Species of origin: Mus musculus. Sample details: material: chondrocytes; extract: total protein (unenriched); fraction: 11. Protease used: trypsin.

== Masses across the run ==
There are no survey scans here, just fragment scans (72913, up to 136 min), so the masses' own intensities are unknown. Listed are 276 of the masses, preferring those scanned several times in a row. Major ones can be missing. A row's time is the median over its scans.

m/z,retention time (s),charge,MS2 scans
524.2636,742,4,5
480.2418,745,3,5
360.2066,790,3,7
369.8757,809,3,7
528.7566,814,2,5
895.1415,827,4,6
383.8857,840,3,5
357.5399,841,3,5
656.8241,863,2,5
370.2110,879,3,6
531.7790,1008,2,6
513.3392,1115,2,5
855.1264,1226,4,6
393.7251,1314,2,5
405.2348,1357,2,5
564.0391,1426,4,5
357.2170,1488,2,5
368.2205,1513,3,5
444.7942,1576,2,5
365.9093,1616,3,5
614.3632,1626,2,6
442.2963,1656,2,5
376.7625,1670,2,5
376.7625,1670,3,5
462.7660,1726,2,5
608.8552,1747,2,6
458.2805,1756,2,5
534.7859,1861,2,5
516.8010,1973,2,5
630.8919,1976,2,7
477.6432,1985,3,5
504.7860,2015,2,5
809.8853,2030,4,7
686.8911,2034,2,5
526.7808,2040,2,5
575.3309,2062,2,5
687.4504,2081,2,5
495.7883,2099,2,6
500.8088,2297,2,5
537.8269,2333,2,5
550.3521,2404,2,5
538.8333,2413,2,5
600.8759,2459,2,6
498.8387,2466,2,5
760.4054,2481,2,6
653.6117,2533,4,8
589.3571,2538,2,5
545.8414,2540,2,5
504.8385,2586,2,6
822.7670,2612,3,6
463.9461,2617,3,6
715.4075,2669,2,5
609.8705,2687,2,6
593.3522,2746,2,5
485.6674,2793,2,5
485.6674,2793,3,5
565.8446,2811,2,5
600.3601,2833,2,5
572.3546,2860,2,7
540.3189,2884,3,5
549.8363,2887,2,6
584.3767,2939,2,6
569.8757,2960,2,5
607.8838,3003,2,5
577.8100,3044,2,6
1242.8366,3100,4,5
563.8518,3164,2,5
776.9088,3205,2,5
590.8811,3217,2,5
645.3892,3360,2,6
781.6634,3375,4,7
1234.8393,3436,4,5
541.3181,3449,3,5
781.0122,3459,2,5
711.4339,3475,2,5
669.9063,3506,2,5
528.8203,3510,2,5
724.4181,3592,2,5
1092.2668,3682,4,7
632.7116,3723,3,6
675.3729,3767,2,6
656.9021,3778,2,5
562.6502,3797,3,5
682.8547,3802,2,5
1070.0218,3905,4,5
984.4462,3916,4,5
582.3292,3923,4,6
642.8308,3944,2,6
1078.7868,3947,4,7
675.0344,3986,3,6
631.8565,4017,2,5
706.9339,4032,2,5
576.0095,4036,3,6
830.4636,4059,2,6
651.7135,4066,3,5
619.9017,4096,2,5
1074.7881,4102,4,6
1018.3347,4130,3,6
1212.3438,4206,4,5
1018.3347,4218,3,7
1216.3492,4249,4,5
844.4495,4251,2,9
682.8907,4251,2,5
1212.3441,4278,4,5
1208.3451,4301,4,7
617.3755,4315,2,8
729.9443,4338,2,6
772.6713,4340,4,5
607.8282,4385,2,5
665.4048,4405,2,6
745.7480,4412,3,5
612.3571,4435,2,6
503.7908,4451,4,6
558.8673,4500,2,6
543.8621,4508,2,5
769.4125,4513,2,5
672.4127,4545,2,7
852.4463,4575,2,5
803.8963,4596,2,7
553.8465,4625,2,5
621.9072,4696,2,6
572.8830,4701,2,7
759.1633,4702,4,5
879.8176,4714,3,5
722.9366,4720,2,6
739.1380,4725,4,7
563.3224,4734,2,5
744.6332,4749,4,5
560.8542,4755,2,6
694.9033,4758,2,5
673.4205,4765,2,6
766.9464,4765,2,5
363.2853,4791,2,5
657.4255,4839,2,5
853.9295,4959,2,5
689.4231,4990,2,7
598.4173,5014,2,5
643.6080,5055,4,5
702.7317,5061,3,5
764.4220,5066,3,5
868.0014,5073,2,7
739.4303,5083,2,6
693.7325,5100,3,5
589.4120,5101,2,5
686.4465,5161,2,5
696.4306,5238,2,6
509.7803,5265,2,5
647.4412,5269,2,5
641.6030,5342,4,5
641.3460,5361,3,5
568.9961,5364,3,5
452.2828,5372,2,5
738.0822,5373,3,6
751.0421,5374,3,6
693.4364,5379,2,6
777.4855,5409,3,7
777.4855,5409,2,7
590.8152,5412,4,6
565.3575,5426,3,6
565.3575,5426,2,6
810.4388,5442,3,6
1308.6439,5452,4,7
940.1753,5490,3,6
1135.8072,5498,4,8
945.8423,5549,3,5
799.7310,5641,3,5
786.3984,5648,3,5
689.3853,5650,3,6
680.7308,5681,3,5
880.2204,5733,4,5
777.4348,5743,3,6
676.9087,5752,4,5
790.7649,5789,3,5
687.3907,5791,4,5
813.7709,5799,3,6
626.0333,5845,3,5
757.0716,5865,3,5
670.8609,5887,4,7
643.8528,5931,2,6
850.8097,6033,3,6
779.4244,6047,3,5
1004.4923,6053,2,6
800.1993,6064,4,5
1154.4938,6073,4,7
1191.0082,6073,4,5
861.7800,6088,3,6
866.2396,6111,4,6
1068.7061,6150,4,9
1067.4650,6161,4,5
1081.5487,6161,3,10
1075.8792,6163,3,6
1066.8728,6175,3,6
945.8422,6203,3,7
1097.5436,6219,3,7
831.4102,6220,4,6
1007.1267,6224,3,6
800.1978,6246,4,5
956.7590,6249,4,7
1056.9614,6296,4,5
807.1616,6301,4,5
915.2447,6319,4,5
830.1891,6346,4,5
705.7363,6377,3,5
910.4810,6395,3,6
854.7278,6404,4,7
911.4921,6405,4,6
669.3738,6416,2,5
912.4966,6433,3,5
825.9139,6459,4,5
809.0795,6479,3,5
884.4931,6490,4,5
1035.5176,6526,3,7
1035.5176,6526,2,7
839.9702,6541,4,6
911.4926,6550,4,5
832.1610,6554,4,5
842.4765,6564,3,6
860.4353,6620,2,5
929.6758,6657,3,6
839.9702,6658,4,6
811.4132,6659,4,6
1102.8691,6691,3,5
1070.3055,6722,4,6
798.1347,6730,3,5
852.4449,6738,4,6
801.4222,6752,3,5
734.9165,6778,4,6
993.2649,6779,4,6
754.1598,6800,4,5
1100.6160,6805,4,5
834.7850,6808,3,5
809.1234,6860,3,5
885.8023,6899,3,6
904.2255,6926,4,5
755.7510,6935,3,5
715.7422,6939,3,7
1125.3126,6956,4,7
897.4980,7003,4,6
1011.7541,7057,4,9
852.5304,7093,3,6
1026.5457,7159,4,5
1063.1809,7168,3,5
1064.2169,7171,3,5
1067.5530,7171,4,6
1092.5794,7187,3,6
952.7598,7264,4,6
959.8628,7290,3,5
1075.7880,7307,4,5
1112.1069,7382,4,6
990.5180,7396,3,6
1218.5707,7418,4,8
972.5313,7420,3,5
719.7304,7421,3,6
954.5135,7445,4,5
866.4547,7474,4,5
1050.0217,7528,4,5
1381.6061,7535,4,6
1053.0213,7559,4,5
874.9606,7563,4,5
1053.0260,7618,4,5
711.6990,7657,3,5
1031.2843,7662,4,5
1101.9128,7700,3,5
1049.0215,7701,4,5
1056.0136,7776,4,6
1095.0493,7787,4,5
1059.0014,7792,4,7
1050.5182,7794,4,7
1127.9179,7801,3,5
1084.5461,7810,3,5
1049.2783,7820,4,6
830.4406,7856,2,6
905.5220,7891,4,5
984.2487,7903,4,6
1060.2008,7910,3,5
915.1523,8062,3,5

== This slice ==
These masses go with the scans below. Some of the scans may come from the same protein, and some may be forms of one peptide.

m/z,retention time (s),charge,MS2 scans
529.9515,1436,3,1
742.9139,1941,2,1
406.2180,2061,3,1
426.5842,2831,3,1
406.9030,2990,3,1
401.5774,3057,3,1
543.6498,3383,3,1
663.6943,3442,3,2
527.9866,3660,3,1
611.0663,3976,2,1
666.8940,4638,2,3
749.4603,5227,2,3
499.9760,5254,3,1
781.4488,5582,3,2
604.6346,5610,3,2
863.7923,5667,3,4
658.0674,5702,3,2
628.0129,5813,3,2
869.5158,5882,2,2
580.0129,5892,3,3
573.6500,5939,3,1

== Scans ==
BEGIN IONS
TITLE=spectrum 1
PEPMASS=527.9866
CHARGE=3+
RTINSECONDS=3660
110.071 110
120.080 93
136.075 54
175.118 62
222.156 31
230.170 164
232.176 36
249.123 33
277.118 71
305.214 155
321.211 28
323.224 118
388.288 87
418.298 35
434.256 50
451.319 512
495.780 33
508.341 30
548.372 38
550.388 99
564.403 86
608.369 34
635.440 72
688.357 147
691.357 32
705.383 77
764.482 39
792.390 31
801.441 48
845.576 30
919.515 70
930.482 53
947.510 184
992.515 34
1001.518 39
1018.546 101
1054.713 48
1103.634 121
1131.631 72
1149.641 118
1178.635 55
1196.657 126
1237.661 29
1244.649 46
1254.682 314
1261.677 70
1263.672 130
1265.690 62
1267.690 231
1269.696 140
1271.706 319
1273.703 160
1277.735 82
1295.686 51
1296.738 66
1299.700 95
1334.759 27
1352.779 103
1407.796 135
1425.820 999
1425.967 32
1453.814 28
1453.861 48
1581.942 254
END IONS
Peptide: [TMTpro]-ERDIEALK[TMTpro]
Assignment confidence: 99%
From: Cytoskeleton-associated protein 4 (Ckap4, Q8BMK4)
Peak identities:
| m/z | ion |
|---|---|
| 451.319 | y1 |
| 1581.942 | p |
| 947.510 | b5 |
| 305.214 | cleaved tag |
| 688.357 | b3-NH3 |
| 1103.634 | a7 |
| 1018.546 | b6 |
| 564.403 | y2 |
| 705.383 | b3 |
| 1131.631 | b7 |
| 635.440 | y3 |
| 919.515 | a5 |
| 930.482 | b5-NH3 |
| 434.256 | b1 |
| 801.441 | b4-NH3 |
| 1001.518 | b6-NH3 |
| 764.482 | y4 |

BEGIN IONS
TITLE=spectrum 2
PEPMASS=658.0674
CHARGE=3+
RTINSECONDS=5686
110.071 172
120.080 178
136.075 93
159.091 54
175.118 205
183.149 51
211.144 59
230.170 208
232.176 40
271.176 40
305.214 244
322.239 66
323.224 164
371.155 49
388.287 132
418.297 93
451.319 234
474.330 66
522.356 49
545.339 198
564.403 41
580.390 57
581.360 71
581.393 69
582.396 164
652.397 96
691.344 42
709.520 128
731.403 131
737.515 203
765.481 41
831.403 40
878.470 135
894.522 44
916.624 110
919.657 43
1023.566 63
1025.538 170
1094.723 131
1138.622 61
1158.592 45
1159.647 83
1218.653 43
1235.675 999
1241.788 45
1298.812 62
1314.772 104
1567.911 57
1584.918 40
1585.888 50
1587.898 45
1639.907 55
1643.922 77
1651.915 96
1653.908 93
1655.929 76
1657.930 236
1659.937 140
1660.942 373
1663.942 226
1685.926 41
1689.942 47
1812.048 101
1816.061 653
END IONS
Peptide: [TMTpro]-K[TMTpro]PLFFGEGTVLR
Assignment confidence: 99%
From: Cytosolic purine 5'-nucleotidase (Nt5c2, Q3V1L4)
Peak identities:
| m/z | ion |
|---|---|
| 1235.675 | y11 |
| 305.214 | cleaved tag |
| 175.118 | y1 |
| 737.515 | b1 |
| 545.339 | y5 |
| 120.080 | imm F |
| 1025.538 | y9 |
| 878.470 | y8 |
| 731.403 | y7 |
| 1094.723 | b4 |
| 709.520 | a1 |
| 474.330 | b3^2 |
| 1298.812 | b6 |
| 1138.622 | y10 |
| 1567.911 | b9-H2O |
| 1241.788 | b5 |
| 919.657 | a3 |
| 1218.653 | y11-NH3 |
| 691.344 | internal PLFFGE |
| 271.176 | y2-NH3 |

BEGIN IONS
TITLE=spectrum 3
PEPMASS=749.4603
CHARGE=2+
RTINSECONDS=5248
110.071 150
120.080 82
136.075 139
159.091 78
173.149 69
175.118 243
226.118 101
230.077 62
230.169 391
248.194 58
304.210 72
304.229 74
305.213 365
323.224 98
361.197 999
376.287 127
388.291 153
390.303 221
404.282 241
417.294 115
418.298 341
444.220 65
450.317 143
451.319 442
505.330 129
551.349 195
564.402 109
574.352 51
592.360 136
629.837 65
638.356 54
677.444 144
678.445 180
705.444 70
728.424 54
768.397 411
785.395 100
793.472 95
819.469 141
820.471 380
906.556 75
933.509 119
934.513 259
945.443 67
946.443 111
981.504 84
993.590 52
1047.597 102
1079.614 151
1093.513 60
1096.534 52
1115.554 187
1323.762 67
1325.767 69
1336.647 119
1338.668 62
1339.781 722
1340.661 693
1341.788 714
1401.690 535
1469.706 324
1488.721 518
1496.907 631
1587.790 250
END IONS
Peptide: [TMTpro]-LSSLDNLK[TMTpro]
Assignment confidence: 99%
From: Cytoskeleton-associated protein 4 (Ckap4, Q8BMK4)
Peak identities:
| m/z | ion |
|---|---|
| 451.319 | y1 |
| 820.471 | b5 |
| 305.213 | cleaved tag |
| 418.298 | b1 |
| 934.513 | b6 |
| 390.303 | a1 |
| 678.445 | y3 |
| 592.360 | b3 |
| 505.330 | b2 |
| 564.402 | y2 |
| 1047.597 | b7 |
| 793.472 | y4 |
| 906.556 | y5 |
| 705.444 | b4 |
| 993.590 | y6 |
| 574.352 | b3-H2O |

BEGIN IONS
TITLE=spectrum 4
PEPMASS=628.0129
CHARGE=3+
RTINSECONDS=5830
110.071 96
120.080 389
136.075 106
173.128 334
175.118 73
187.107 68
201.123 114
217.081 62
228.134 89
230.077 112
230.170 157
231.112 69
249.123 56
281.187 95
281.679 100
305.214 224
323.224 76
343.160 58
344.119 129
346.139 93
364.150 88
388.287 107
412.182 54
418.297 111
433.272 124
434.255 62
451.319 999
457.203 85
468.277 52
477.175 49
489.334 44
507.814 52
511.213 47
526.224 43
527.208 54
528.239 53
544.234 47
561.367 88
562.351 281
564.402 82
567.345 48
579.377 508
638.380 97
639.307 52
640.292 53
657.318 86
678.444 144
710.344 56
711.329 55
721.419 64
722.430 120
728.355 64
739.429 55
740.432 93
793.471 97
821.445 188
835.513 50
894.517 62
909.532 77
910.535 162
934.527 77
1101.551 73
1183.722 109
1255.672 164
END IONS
Peptide: SINDNIAIFTDVQK[TMTpro]
Assignment confidence: 99%
From: Cytoskeleton-associated protein 4 (Ckap4, Q8BMK4)
Peak identities:
| m/z | ion |
|---|---|
| 451.319 | y1 |
| 579.377 | y2 |
| 120.080 | imm F |
| 173.128 | a2 |
| 562.351 | y2-NH3 |
| 305.214 | cleaved tag |
| 678.444 | y3 |
| 344.119 | internal NDN |
| 201.123 | b2 |
| 230.077 | internal ND |
| 281.679 | y2-NH3^2 |
| 793.471 | y4 |
| 346.139 | internal FTD-H2O |
| 228.134 | internal IN |
| 364.150 | internal FTD |
| 561.367 | y2-H2O |
| 657.318 | b6 |
| 457.203 | internal INDN |
| 231.112 | internal FT-H2O |
| 728.355 | b7 |
| 894.517 | y5 |
| 217.081 | internal TD |
| 343.160 | internal IND |
| 710.344 | b7-H2O |
| 249.123 | internal FT |
| 711.329 | b7-NH3 |
| 412.182 | b4-H2O |
| 527.208 | b5-NH3 |
| 640.292 | b6-NH3 |
| 639.307 | b6-H2O |
| 544.234 | b5 |
| 526.224 | b5-H2O |

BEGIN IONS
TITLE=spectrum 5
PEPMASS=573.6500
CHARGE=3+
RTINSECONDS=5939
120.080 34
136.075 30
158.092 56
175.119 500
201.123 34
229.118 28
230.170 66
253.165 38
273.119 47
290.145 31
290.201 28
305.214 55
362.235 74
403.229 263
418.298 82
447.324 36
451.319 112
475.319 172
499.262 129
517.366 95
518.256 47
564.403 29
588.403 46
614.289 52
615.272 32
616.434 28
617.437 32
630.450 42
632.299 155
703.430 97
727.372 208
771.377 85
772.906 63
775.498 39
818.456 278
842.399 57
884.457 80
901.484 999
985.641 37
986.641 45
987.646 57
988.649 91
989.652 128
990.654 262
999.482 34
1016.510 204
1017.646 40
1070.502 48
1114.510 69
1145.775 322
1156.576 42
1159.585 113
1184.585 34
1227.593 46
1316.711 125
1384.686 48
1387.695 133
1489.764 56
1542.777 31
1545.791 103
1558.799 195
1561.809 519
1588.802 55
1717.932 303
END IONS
Peptide: [TMTpro]-GLLDDLRNDLDR
Assignment confidence: 99%
From: Cytoskeleton-associated protein 4 (Ckap4, Q8BMK4)
Peak identities:
| m/z | ion |
|---|---|
| 901.484 | y7 |
| 175.119 | y1 |
| 818.456 | b5 |
| 403.229 | y3 |
| 1016.510 | y8 |
| 475.319 | b2 |
| 632.299 | y5 |
| 499.262 | internal DLRN |
| 1316.711 | b9 |
| 703.430 | b4 |
| 771.377 | y6-NH3 |
| 884.457 | y7-NH3 |
| 362.235 | b1 |
| 1114.510 | y9-NH3 |
| 158.092 | y1-NH3 |
| 305.214 | cleaved tag |
| 614.289 | y5-H2O |
| 518.256 | y4 |
| 273.119 | y2-NH3 |
| 588.403 | b3 |
| 1227.593 | y10-NH3 |
| 447.324 | a2 |
| 201.123 | internal LD-CO |
| 999.482 | y8-NH3 |
| 615.272 | y5-NH3 |
| 290.145 | y2 |
| 229.118 | internal LD |

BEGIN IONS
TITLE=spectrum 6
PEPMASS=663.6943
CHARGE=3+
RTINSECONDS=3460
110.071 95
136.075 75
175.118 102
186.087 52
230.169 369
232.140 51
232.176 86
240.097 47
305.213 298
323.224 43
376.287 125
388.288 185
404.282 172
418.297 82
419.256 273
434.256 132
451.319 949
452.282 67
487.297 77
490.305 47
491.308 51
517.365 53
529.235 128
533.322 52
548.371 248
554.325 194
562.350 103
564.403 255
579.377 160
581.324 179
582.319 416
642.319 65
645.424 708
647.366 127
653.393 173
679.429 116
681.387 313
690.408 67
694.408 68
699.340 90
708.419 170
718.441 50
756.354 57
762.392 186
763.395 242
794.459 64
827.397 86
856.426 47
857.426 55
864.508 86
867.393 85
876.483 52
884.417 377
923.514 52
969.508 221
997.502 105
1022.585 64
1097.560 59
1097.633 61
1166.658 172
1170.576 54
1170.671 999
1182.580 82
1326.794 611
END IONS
Peptide: QRDELGQGLQGVEQK[TMTpro]
Assignment confidence: 99%
From: Cytoskeleton-associated protein 4 (Ckap4, Q8BMK4)
Peak identities:
| m/z | ion |
|---|---|
| 451.319 | y1 |
| 884.417 | b8 |
| 305.213 | cleaved tag |
| 969.508 | a9 |
| 708.419 | y3 |
| 579.377 | y2 |
| 529.235 | b4 |
| 997.502 | b9 |
| 562.350 | y2-NH3 |
| 699.340 | b6 |
| 864.508 | y5 |
| 827.397 | b7 |
| 867.393 | b8-NH3 |
| 1182.580 | b11 |
| 690.408 | y3-H2O |
| 642.319 | b5 |
| 856.426 | a8 |

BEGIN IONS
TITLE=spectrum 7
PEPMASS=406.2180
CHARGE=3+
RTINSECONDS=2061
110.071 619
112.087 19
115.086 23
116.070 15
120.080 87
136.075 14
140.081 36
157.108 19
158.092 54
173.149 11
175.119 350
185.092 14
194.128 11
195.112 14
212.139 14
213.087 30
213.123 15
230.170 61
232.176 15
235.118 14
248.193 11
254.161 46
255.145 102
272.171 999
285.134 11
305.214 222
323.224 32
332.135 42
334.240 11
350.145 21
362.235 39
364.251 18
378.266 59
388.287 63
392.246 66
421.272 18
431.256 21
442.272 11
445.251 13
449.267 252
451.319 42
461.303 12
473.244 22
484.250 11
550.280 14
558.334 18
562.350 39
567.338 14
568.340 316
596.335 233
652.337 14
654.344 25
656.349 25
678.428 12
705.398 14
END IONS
Peptide: [TMTpro]-SGFHPDPR
Assignment confidence: 99%
From: Putative lipid scramblase CLPTM1 (Clptm1, Q8VBZ3)
Peak identities:
| m/z | ion |
|---|---|
| 272.171 | y2 |
| 110.071 | imm H |
| 175.119 | y1 |
| 568.340 | a3 |
| 449.267 | b2 |
| 596.335 | b3 |
| 305.214 | cleaved tag |
| 255.145 | y2-NH3 |
| 120.080 | imm F |
| 392.246 | b1 |
| 158.092 | y1-NH3 |
| 254.161 | y2-H2O |
| 213.087 | internal PD |
| 473.244 | b6^2 |
| 350.145 | internal HPD |
| 431.256 | b2-H2O |
| 112.087 | imm R-NH3 |
| 157.108 | y1-H2O |
| 364.251 | a1 |
| 421.272 | a2 |
| 185.092 | internal PD-CO |
| 235.118 | internal HP |
| 285.134 | internal FH |
| 484.250 | y4 |

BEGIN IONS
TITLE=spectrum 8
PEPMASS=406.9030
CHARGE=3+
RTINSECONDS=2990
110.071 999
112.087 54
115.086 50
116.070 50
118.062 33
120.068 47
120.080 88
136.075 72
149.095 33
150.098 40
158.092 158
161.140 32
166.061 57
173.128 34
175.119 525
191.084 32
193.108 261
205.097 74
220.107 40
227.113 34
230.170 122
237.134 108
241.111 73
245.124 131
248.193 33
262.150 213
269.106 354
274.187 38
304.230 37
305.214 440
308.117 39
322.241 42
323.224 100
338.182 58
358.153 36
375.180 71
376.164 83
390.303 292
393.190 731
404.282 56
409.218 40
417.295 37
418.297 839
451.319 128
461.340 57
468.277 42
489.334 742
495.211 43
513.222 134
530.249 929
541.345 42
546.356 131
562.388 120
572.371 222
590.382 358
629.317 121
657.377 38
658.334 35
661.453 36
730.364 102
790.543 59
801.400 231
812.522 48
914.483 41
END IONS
Peptide: [TMTpro]-LATVHMSR
Assignment confidence: 99%
From: Putative lipid scramblase CLPTM1 (Clptm1, Q8VBZ3)
Peak identities:
| m/z | ion |
|---|---|
| 110.071 | imm H |
| 530.249 | y4 |
| 418.297 | b1 |
| 489.334 | b2 |
| 393.190 | y3 |
| 175.119 | y1 |
| 305.214 | cleaved tag |
| 590.382 | b3 |
| 269.106 | internal HM |
| 390.303 | a1 |
| 801.400 | y7 |
| 572.371 | b3-H2O |
| 262.150 | y2 |
| 158.092 | y1-NH3 |
| 513.222 | y4-NH3 |
| 245.124 | y2-NH3 |
| 629.317 | y5 |
| 562.388 | a3 |
| 237.134 | internal VH |
| 730.364 | y6 |
| 376.164 | y3-NH3 |
| 241.111 | internal HM-CO |
| 375.180 | y3-H2O |
| 338.182 | internal TVH |
| 461.340 | a2 |
| 112.087 | imm R-NH3 |
| 409.218 | internal ATVH |

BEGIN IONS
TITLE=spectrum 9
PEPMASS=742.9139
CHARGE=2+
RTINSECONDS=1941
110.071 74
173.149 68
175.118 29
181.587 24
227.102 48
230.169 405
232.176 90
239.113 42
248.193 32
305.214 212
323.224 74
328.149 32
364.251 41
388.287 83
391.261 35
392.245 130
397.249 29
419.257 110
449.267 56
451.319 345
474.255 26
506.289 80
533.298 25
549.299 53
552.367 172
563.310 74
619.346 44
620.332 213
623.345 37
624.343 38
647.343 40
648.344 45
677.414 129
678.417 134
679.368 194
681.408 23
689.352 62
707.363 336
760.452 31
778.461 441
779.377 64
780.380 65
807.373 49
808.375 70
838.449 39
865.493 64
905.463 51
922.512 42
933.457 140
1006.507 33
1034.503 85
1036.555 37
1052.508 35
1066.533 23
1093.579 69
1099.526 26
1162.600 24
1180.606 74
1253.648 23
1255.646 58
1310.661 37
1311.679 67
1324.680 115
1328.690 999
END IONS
Peptide: [TMTpro]-SGGGGSPETK[TMTpro]
Assignment confidence: 99%
From: Xylosyltransferase 1 (Xylt1, Q811B1)
Peak identities:
| m/z | ion |
|---|---|
| 778.461 | y4 |
| 451.319 | y1 |
| 707.363 | b6 |
| 620.332 | b5 |
| 305.214 | cleaved tag |
| 679.368 | a6 |
| 552.367 | y2 |
| 933.457 | b8 |
| 392.245 | b1 |
| 1034.503 | b9 |
| 506.289 | b3 |
| 563.310 | b4 |
| 1093.579 | y9 |
| 865.493 | y5 |
| 689.352 | b6-H2O |
| 449.267 | b2 |
| 905.463 | a8 |
| 922.512 | y6 |
| 364.251 | a1 |
| 1036.555 | y8 |
| 1006.507 | a9 |
| 328.149 | internal PET |
| 760.452 | y4-H2O |
| 681.408 | y3 |

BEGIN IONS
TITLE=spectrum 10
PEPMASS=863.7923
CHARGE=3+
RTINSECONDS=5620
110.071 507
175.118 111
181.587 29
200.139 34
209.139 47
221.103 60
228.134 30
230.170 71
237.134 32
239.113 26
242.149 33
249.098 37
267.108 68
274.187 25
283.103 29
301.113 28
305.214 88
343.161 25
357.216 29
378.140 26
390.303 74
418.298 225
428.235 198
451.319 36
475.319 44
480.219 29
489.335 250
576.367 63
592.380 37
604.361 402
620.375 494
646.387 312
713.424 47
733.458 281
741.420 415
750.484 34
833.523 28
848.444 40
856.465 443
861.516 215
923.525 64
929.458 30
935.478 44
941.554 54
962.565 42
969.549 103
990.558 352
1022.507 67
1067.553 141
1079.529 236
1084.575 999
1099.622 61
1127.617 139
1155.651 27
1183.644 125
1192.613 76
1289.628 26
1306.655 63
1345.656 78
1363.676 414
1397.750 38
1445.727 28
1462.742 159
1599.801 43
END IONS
Peptide: [TMTpro]-LAMLQEHVGNLGSSSDLASTVR
Assignment confidence: 99%
From: Cytoskeleton-associated protein 4 (Ckap4, Q8BMK4)
Peak identities:
| m/z | ion |
|---|---|
| 110.071 | imm H |
| 620.375 | b3 |
| 1363.676 | y14 |
| 990.558 | b6 |
| 646.387 | y6 |
| 733.458 | b4 |
| 489.335 | b2 |
| 1079.529 | y11 |
| 418.298 | b1 |
| 861.516 | b5 |
| 1462.742 | y15 |
| 1127.617 | b7 |
| 175.118 | y1 |
| 305.214 | cleaved tag |
| 1345.656 | y14-H2O |
| 1192.613 | y12 |
| 390.303 | a1 |
| 267.108 | internal EH |
| 1022.507 | y10 |
| 1306.655 | y13 |
| 1099.622 | a7 |
| 209.139 | internal HV-CO |
| 935.478 | y9 |
| 1599.801 | y16 |
| 962.565 | a6 |
| 848.444 | y8 |
| 1397.750 | b10 |
| 592.380 | a3 |
| 249.098 | internal EH-H2O |
| 200.139 | internal NL-CO |
| 242.149 | internal LQ |
| 237.134 | internal HV |
| 228.134 | internal NL |
| 1445.727 | y15-NH3 |
| 833.523 | a5 |
| 239.113 | internal EH-CO |
| 1289.628 | y13-NH3 |
| 274.187 | y2 |

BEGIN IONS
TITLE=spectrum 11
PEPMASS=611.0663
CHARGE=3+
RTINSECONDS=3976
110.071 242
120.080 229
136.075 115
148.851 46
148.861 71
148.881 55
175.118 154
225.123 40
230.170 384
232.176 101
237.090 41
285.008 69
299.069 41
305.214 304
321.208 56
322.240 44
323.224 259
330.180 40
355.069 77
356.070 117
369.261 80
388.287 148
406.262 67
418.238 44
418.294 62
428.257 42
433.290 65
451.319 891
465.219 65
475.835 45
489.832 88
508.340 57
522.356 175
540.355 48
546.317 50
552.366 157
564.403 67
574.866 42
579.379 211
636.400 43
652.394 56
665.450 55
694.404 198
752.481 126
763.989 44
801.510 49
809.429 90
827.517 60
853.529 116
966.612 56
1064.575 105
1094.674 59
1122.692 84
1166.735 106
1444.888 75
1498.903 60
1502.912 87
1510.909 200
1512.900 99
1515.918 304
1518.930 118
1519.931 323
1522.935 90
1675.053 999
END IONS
Peptide: [TMTpro]-K[TMTpro]QLTSLTK[TMTpro]
Assignment confidence: 99%
From: Surfeit locus protein 2 (Surf2, P09926)
Peak identities:
| m/z | ion |
|---|---|
| 451.319 | y1 |
| 305.214 | cleaved tag |
| 552.366 | y2 |
| 752.481 | y4 |
| 853.529 | y5 |
| 1166.735 | b5 |
| 489.832 | b3^2 |
| 369.261 | b1^2 |
| 433.290 | b2^2 |
| 1094.674 | y7 |
| 966.612 | y6 |
| 665.450 | y3 |
| 540.355 | b4^2 |
| 574.866 | b5-H2O^2 |

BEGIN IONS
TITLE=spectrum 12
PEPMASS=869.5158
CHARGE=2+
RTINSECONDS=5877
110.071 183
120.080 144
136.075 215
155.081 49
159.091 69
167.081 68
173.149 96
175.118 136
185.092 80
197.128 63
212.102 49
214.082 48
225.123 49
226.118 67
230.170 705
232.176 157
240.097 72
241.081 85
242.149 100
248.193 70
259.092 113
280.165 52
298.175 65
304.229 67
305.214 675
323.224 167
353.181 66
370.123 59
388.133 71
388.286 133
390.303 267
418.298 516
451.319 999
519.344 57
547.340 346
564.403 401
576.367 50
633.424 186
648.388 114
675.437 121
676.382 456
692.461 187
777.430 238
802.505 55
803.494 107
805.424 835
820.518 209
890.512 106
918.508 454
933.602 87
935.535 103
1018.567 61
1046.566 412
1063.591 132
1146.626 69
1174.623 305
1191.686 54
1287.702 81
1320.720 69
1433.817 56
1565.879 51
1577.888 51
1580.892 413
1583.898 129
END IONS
Peptide: [TMTpro]-LEEELQQLK[TMTpro]
Assignment confidence: 99%
From: Cytoskeleton-associated protein 4 (Ckap4, Q8BMK4)
Peak identities:
| m/z | ion |
|---|---|
| 451.319 | y1 |
| 805.424 | b4 |
| 305.214 | cleaved tag |
| 418.298 | b1 |
| 676.382 | b3 |
| 918.508 | b5 |
| 1046.566 | b6 |
| 564.403 | y2 |
| 547.340 | b2 |
| 1174.623 | b7 |
| 390.303 | a1 |
| 777.430 | a4 |
| 820.518 | y4 |
| 692.461 | y3 |
| 675.437 | y3-NH3 |
| 648.388 | a3 |
| 259.092 | internal EE |
| 803.494 | y4-NH3 |
| 890.512 | a5 |
| 242.149 | internal LQ |
| 933.602 | y5 |
| 241.081 | internal EE-H2O |
| 1287.702 | b8 |
| 388.133 | internal EEE |
| 1320.720 | y8 |
| 1146.626 | a7 |
| 1018.567 | a6 |
| 370.123 | internal EEE-H2O |
| 519.344 | a2 |
| 802.505 | y4-H2O |
| 1191.686 | y7 |

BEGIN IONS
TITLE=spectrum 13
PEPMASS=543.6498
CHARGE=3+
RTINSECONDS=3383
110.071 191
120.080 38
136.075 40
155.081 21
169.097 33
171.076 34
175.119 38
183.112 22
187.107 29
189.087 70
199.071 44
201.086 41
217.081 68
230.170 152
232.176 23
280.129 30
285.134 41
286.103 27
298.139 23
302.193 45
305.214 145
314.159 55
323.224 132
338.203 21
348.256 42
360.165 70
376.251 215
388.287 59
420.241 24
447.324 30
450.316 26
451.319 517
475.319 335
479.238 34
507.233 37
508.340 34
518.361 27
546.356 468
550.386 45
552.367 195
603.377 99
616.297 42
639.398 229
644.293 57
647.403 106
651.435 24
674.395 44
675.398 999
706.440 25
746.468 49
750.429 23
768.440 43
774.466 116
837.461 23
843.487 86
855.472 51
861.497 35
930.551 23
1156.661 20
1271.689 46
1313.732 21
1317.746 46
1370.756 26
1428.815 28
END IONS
Peptide: [TMTpro]-AVAEVSESTK[TMTpro]
Assignment confidence: 99%
From: Rab GTPase-binding effector protein 2 (Rabep2, Q91WG2)
Peak identities:
| m/z | ion |
|---|---|
| 675.398 | b4 |
| 451.319 | y1 |
| 546.356 | b3 |
| 475.319 | b2 |
| 639.398 | y3 |
| 376.251 | b1 |
| 552.367 | y2 |
| 305.214 | cleaved tag |
| 774.466 | b5 |
| 647.403 | a4 |
| 843.487 | b6-H2O |
| 189.087 | internal ST |
| 217.081 | internal SE |
| 855.472 | y5 |
| 746.468 | a5 |
| 199.071 | internal SE-H2O |
| 768.440 | y4 |
| 348.256 | a1 |
| 201.086 | internal AE |
| 861.497 | b6 |
| 171.076 | internal ST-H2O |
| 169.097 | internal VS-H2O |
| 447.324 | a2 |
| 187.107 | internal VS |
| 518.361 | a3 |
| 750.429 | y4-H2O |
| 837.461 | y5-H2O |

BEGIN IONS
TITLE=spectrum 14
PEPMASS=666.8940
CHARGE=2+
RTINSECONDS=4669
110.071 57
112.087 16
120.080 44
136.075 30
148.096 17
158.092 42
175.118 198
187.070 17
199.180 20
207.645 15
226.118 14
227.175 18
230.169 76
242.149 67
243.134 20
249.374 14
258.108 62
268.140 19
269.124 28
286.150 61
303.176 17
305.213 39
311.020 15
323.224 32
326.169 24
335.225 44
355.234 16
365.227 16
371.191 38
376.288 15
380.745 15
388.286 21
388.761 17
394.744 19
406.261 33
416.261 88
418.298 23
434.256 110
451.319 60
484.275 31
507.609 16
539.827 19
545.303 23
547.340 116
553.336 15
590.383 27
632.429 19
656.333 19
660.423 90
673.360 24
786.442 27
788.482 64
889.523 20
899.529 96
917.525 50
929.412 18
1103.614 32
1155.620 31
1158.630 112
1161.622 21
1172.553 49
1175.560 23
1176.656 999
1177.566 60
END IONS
Peptide: [TMTpro]-ELIQEIQR
Assignment confidence: 95%
From: Rab GTPase-binding effector protein 2 (Rabep2, Q91WG2) (or a close relative)
Peak identities:
| m/z | ion |
|---|---|
| 175.118 | y1 |
| 547.340 | b2 |
| 434.256 | b1 |
| 899.529 | y7 |
| 660.423 | b3 |
| 416.261 | y3 |
| 788.482 | b4 |
| 286.150 | y2-NH3 |
| 917.525 | b5 |
| 158.092 | y1-NH3 |
| 305.213 | cleaved tag |
| 371.191 | internal IQE |
| 406.261 | a1 |
| 484.275 | internal LIQE |
| 786.442 | y6 |
| 673.360 | y5 |
| 545.303 | y4 |
| 889.523 | a5 |
| 656.333 | y5-NH3 |
| 632.429 | a3 |
| 303.176 | y2 |
| 355.234 | internal LIQ |
| 112.087 | imm R-NH3 |

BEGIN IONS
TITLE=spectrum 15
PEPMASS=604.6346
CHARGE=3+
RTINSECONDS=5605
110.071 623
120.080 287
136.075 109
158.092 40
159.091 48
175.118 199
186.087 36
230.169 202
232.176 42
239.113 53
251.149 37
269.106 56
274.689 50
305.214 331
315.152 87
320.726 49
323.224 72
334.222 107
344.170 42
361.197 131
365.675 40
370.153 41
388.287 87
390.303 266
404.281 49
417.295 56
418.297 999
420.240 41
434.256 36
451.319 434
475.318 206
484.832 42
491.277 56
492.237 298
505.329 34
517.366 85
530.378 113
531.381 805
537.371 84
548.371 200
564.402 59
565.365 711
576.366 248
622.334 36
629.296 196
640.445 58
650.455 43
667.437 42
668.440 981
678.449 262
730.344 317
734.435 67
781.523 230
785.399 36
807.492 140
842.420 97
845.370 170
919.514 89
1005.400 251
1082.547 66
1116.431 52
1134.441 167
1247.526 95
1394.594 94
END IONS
Peptide: [TMTpro]-LFLEC[Carbamidomethyl]DTHMWR
Assignment confidence: 99%
From: Xylosyltransferase 1 (Xylt1, Q811B1)
Peak identities:
| m/z | ion |
|---|---|
| 418.297 | b1 |
| 565.365 | b2 |
| 110.071 | imm H |
| 305.214 | cleaved tag |
| 730.344 | y5 |
| 492.237 | y3 |
| 120.080 | imm F |
| 390.303 | a1 |
| 678.449 | b3 |
| 1005.400 | y7 |
| 175.118 | y1 |
| 629.296 | y4 |
| 845.370 | y6 |
| 1134.441 | y8 |
| 807.492 | b4 |
| 361.197 | y2 |
| 1247.526 | y9 |
| 1394.594 | y10 |
| 315.152 | y4^2 |
| 537.371 | a2 |
| 1082.547 | b6 |
| 269.106 | internal HM |
| 239.113 | internal TH |
| 1116.431 | y8-H2O |
| 159.091 | imm W |
| 650.455 | a3 |
| 344.170 | y2-NH3 |
| 370.153 | internal THM |
| 365.675 | y5^2 |
| 158.092 | y1-NH3 |
Looks chimeric with: [TMTpro]-ILHLLGQEGPK[TMTpro] [z=3] - y1 451.319, b2 531.381, y2 548.371, b3 668.440, y4 734.435, b4 781.523, y6 919.514

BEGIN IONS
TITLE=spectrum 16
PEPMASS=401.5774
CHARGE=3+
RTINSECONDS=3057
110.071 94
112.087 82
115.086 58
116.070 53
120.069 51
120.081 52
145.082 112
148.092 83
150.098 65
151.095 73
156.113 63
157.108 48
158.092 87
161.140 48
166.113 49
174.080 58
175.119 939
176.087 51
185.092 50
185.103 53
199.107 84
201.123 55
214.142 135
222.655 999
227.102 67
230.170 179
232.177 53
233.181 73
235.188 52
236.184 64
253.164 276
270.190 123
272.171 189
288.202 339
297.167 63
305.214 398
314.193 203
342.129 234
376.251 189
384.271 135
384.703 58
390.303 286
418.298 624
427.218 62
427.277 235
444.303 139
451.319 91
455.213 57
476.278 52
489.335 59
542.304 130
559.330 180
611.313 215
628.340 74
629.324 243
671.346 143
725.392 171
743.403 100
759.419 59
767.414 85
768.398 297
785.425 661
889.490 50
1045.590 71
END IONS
Peptide: [TMTpro]-LPEDIRR
Assignment confidence: 99%
From: Cytoskeleton-associated protein 4 (Ckap4, Q8BMK4)
Peak identities:
| m/z | ion |
|---|---|
| 222.655 | y3^2 |
| 175.119 | y1 |
| 785.425 | y6 |
| 418.298 | b1 |
| 305.214 | cleaved tag |
| 768.398 | y6-NH3 |
| 390.303 | a1 |
| 427.277 | y3-NH3 |
| 342.129 | internal PED |
| 611.313 | internal PEDIR |
| 314.193 | y2-NH3 |
| 559.330 | y4 |
| 671.346 | y5-NH3 |
| 444.303 | y3 |
| 214.142 | y3-NH3^2 |
| 542.304 | y4-NH3 |
| 270.190 | internal IR |
| 158.092 | y1-NH3 |
| 767.414 | y6-H2O |
| 199.107 | internal PE-CO |
| 112.087 | imm R-NH3 |
| 227.102 | internal PE |
| 759.419 | b4 |
| 384.703 | y6-NH3^2 |
| 455.213 | internal PEDI |
| 166.113 | y2^2 |
| 157.108 | y1-H2O |

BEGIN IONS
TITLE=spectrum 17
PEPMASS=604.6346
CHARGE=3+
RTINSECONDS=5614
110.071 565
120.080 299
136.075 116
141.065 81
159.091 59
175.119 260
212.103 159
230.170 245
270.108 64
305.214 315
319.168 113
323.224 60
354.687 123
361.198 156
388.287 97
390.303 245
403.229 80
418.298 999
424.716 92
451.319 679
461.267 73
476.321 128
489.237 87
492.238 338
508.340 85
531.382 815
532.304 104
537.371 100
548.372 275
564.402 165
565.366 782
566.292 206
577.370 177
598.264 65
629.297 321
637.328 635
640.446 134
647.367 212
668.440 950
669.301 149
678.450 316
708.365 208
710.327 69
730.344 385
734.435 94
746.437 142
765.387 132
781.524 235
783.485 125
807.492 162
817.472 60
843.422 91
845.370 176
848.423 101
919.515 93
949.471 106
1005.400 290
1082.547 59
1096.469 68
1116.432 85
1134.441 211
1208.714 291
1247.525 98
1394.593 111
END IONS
The same precursor as scan 15 and at about the same time. The peaks in common include scan 15's y3, y4, y5, y6, y7, y8, y9 and y10.
Peptide: [TMTpro]-LFLEC[Carbamidomethyl]DTHMWR
Assignment confidence: 99%
From: Xylosyltransferase 1 (Xylt1, Q811B1)
Peak identities:
| m/z | ion |
|---|---|
| 418.298 | b1 |
| 565.366 | b2 |
| 110.071 | imm H |
| 730.344 | y5 |
| 492.238 | y3 |
| 629.297 | y4 |
| 678.450 | b3 |
| 305.214 | cleaved tag |
| 120.080 | imm F |
| 1005.400 | y7 |
| 175.119 | y1 |
| 390.303 | a1 |
| 1134.441 | y8 |
| 845.370 | y6 |
| 807.492 | b4 |
| 361.198 | y2 |
| 1394.593 | y10 |
| 537.371 | a2 |
| 1247.525 | y9 |
| 1116.432 | y8-H2O |
| 1082.547 | b6 |
| 159.091 | imm W |
Looks chimeric with: [TMTpro]-ILHLLGQEGPK[TMTpro] [z=3] - y1 451.319, b2 531.382, y2 548.372, b3 668.440, y4 734.435, b4 781.524, y6 919.515

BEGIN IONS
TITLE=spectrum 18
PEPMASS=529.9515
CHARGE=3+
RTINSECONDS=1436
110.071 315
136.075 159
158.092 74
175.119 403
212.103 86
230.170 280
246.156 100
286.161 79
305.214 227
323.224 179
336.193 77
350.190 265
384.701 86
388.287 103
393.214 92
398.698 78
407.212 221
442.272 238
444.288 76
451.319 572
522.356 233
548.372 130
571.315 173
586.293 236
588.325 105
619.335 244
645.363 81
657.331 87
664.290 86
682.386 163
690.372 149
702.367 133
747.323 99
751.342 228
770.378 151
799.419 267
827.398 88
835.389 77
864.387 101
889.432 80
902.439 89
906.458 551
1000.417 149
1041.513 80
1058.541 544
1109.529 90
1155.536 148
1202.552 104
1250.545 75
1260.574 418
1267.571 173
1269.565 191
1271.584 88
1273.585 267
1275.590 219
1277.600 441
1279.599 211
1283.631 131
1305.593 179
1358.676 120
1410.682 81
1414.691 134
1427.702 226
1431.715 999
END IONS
Peptide: [TMTpro]-RSNEDC[Carbamidomethyl]AK[TMTpro]
Assignment confidence: 90%
From: Rab GTPase-binding effector protein 2 (Rabep2, Q91WG2)
Peak identities:
| m/z | ion |
|---|---|
| 451.319 | y1 |
| 906.458 | b5 |
| 522.356 | y2 |
| 305.214 | cleaved tag |
| 682.386 | y3 |
| 1109.529 | y7-H2O |
| 645.363 | b3-NH3 |
| 889.432 | b5-NH3 |

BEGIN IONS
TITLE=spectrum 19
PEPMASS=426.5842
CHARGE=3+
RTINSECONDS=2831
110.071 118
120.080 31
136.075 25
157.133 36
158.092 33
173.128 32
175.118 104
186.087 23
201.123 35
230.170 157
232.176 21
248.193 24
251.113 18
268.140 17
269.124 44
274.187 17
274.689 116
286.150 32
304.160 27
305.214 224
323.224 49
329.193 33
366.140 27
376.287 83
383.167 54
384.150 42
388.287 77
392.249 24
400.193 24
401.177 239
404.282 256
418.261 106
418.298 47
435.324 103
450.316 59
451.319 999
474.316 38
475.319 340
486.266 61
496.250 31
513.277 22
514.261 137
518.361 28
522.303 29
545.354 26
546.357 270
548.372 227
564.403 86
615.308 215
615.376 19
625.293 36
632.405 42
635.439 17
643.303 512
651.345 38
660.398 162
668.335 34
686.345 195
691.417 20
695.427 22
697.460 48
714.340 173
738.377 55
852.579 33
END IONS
Relative to scan 1, the neutral mass is about 304.21 Da lighter. Recurring here: scan 1's y1, y2 and y3. Shifted by that mass: that scan's b3 to 401.177, b5 to 643.303, b6 to 714.340.
Peptide: ERDIEALK[TMTpro]
Assignment confidence: 99%
From: Cytoskeleton-associated protein 4 (Ckap4, Q8BMK4)
Peak identities:
| m/z | ion |
|---|---|
| 451.319 | y1 |
| 643.303 | b5 |
| 401.177 | b3 |
| 305.214 | cleaved tag |
| 615.308 | a5 |
| 686.345 | a6 |
| 714.340 | b6 |
| 514.261 | b4 |
| 564.403 | y2 |
| 486.266 | a4 |
| 383.167 | b3-H2O |
| 269.124 | b2-NH3 |
| 384.150 | b3-NH3 |
| 625.293 | b5-H2O |
| 286.150 | b2 |
| 496.250 | b4-H2O |
| 635.439 | y3 |
| 268.140 | b2-H2O |

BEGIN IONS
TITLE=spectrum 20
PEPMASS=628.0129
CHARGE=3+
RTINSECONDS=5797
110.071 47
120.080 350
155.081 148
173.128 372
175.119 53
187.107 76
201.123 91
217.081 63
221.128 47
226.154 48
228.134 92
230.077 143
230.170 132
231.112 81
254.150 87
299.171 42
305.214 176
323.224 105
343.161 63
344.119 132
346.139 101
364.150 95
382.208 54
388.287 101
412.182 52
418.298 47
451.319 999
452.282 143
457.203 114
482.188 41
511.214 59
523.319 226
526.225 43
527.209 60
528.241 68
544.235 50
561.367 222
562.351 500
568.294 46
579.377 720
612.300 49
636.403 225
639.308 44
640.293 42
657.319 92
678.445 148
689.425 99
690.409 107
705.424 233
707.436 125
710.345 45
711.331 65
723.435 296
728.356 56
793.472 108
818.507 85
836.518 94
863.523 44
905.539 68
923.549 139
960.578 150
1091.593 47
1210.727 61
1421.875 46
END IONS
The same precursor as scan 4. Shared peaks include scan 4's b2, b5, b6, b7, y1, y2, y3 and y4.
Peptide: SINDNIAIFTDVQK[TMTpro]
Assignment confidence: 99%
From: Cytoskeleton-associated protein 4 (Ckap4, Q8BMK4)
Peak identities:
| m/z | ion |
|---|---|
| 451.319 | y1 |
| 579.377 | y2 |
| 562.351 | y2-NH3 |
| 173.128 | a2 |
| 120.080 | imm F |
| 561.367 | y2-H2O |
| 305.214 | cleaved tag |
| 678.445 | y3 |
| 230.077 | internal ND |
| 344.119 | internal NDN |
| 457.203 | internal INDN |
| 793.472 | y4 |
| 346.139 | internal FTD-H2O |
| 364.150 | internal FTD |
| 657.319 | b6 |
| 228.134 | internal IN |
| 201.123 | b2 |
| 711.331 | b7-NH3 |
| 343.161 | internal IND |
| 217.081 | internal TD |
| 527.209 | b5-NH3 |
| 728.356 | b7 |
| 412.182 | b4-H2O |
| 544.235 | b5 |
| 710.345 | b7-H2O |
| 639.308 | b6-H2O |
| 526.225 | b5-H2O |
| 640.293 | b6-NH3 |
| 299.171 | internal NIA |

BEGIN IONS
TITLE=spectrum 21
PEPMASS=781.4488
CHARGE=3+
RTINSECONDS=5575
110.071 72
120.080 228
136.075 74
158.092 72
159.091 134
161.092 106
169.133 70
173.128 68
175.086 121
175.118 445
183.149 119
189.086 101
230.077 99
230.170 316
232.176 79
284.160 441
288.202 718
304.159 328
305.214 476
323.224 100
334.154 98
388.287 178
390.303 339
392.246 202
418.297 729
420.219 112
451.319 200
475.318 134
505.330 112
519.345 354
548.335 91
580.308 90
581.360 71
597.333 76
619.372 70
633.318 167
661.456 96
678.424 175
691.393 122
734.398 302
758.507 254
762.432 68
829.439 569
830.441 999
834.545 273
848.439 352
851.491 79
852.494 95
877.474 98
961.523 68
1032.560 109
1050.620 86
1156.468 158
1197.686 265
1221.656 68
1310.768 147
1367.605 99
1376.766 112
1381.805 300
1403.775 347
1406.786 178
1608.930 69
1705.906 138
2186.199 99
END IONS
Peptide: [TMTpro]-SINDNIAIFTDVQK[TMTpro]R
Assignment confidence: 99%
From: Cytoskeleton-associated protein 4 (Ckap4, Q8BMK4)
Peak identities:
| m/z | ion |
|---|---|
| 305.214 | cleaved tag |
| 175.118 | y1 |
| 848.439 | b5 |
| 734.398 | b4 |
| 1381.805 | y9 |
| 834.545 | y4 |
| 1197.686 | y7 |
| 120.080 | imm F |
| 392.246 | b1 |
| 1310.768 | y8 |
| 505.330 | b2 |
| 1032.560 | b7 |
| 1050.620 | y6 |
| 158.092 | y1-NH3 |
| 619.372 | b3 |
| 1608.930 | y11 |
| 961.523 | b6 |

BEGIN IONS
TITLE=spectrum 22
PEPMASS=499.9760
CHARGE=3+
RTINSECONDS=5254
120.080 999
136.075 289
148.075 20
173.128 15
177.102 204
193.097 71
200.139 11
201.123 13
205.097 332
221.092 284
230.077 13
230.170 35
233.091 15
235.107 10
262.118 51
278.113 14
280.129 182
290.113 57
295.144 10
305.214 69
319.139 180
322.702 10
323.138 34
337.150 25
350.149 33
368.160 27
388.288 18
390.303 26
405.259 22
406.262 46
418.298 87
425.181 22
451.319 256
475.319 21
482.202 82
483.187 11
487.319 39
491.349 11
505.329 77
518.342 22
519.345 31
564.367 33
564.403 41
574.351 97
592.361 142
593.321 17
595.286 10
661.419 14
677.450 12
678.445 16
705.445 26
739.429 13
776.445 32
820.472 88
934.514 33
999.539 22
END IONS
The same neutral mass as scan 3, at another charge and at about the same time. Shared peaks include scan 3's b2, b3, b4, b5, b6, y1, y2 and y3.
Peptide: [TMTpro]-LSSLDNLK[TMTpro]
Assignment confidence: 99%
From: Cytoskeleton-associated protein 4 (Ckap4, Q8BMK4)
Peak identities:
| m/z | ion |
|---|---|
| 451.319 | y1 |
| 592.361 | b3 |
| 574.351 | b3-H2O |
| 820.472 | b5 |
| 418.298 | b1 |
| 505.329 | b2 |
| 305.214 | cleaved tag |
| 564.403 | y2 |
| 487.319 | b2-H2O |
| 564.367 | a3 |
| 934.514 | b6 |
| 776.445 | y4-NH3 |
| 390.303 | a1 |
| 705.445 | b4 |
| 678.445 | y3 |
| 661.419 | y3-NH3 |
| 677.450 | a4 |

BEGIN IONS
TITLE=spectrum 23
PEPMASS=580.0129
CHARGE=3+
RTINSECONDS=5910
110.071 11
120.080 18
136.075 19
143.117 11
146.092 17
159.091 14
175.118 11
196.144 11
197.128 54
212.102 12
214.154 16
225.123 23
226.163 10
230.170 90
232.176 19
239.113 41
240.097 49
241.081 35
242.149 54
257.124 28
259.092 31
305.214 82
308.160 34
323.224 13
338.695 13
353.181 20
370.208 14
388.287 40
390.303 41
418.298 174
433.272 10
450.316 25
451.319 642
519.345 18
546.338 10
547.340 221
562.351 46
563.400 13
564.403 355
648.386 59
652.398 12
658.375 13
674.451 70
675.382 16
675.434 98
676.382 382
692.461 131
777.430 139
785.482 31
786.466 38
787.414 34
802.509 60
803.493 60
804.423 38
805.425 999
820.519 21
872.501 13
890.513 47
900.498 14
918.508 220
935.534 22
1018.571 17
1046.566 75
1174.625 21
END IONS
Same neutral mass as scan 12, at another charge. The peaks in common include scan 12's b4, b5, b6, b7, y1, y2, y3 and y4.
Peptide: [TMTpro]-LEEELQQLK[TMTpro]
Assignment confidence: 99%
From: Cytoskeleton-associated protein 4 (Ckap4, Q8BMK4)
Peak identities:
| m/z | ion |
|---|---|
| 805.425 | b4 |
| 451.319 | y1 |
| 676.382 | b3 |
| 564.403 | y2 |
| 547.340 | b2 |
| 918.508 | b5 |
| 418.298 | b1 |
| 777.430 | a4 |
| 692.461 | y3 |
| 675.434 | y3-NH3 |
| 305.214 | cleaved tag |
| 1046.566 | b6 |
| 674.451 | y3-H2O |
| 802.509 | y4-H2O |
| 803.493 | y4-NH3 |
| 648.386 | a3 |
| 242.149 | internal LQ |
| 890.513 | a5 |
| 390.303 | a1 |
| 241.081 | internal EE-H2O |
| 787.414 | b4-H2O |
| 259.092 | internal EE |
| 257.124 | internal QQ |
| 1174.625 | b7 |
| 820.519 | y4 |
| 519.345 | a2 |
| 1018.571 | a6 |
| 214.154 | internal LQ-CO |
| 900.498 | b5-H2O |
| 370.208 | internal LQQ |
| 658.375 | b3-H2O |
| 226.163 | y1^2 |

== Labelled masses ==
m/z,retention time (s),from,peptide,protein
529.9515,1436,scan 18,[TMTpro]-RSNEDC[Carbamidomethyl]AK[TMTpro],Rabep2
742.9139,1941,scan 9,[TMTpro]-SGGGGSPETK[TMTpro],Xylt1
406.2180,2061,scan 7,[TMTpro]-SGFHPDPR,Clptm1
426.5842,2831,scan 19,ERDIEALK[TMTpro],Ckap4
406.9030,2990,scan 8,[TMTpro]-LATVHMSR,Clptm1
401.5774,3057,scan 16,[TMTpro]-LPEDIRR,Ckap4
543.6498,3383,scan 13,[TMTpro]-AVAEVSESTK[TMTpro],Rabep2
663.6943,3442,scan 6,QRDELGQGLQGVEQK[TMTpro],Ckap4
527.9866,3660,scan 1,[TMTpro]-ERDIEALK[TMTpro],Ckap4
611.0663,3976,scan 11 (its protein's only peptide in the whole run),[TMTpro]-K[TMTpro]QLTSLTK[TMTpro],Surf2 (rests on one peptide)
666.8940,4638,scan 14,[TMTpro]-ELIQEIQR,Rabep2 (or a close relative)
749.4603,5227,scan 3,[TMTpro]-LSSLDNLK[TMTpro],Ckap4
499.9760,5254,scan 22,[TMTpro]-LSSLDNLK[TMTpro],Ckap4
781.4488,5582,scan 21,[TMTpro]-SINDNIAIFTDVQK[TMTpro]R,Ckap4
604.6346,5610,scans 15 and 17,[TMTpro]-LFLEC[Carbamidomethyl]DTHMWR,Xylt1
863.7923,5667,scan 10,[TMTpro]-LAMLQEHVGNLGSSSDLASTVR,Ckap4
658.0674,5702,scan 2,[TMTpro]-K[TMTpro]PLFFGEGTVLR,Nt5c2
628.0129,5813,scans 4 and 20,SINDNIAIFTDVQK[TMTpro],Ckap4
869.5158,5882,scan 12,[TMTpro]-LEEELQQLK[TMTpro],Ckap4
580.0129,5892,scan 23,[TMTpro]-LEEELQQLK[TMTpro],Ckap4
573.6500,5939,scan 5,[TMTpro]-GLLDDLRNDLDR,Ckap4

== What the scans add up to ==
- Scans 1, 3, 4, 5, 6, 10, 12, 16, 19, 20, 21, 22 and 23: 9 peptides of Cytoskeleton-associated protein 4 (Ckap4, Q8BMK4). These scans cover residues 126-140, 226-240, 284-291, 346-361, 428-449, 506-513 and 552-563 of its 575 residues.
- Scans 7 and 8: 2 peptides of Putative lipid scramblase CLPTM1 (Clptm1, Q8VBZ3). These scans cover residues 173-180 and 188-195 of its 664 residues.
- Scans 9, 15 and 17: 2 peptides of Xylosyltransferase 1 (Xylt1, Q811B1). These scans cover residues 235-244 and 461-471 of its 953 residues.
- Scans 13, 14 and 18: 3 peptides of Rab GTPase-binding effector protein 2 (Rabep2, Q91WG2). These scans cover residues 46-55, 162-169 and 307-314 of its 554 residues. 1 of the peptides could also come from a close relative.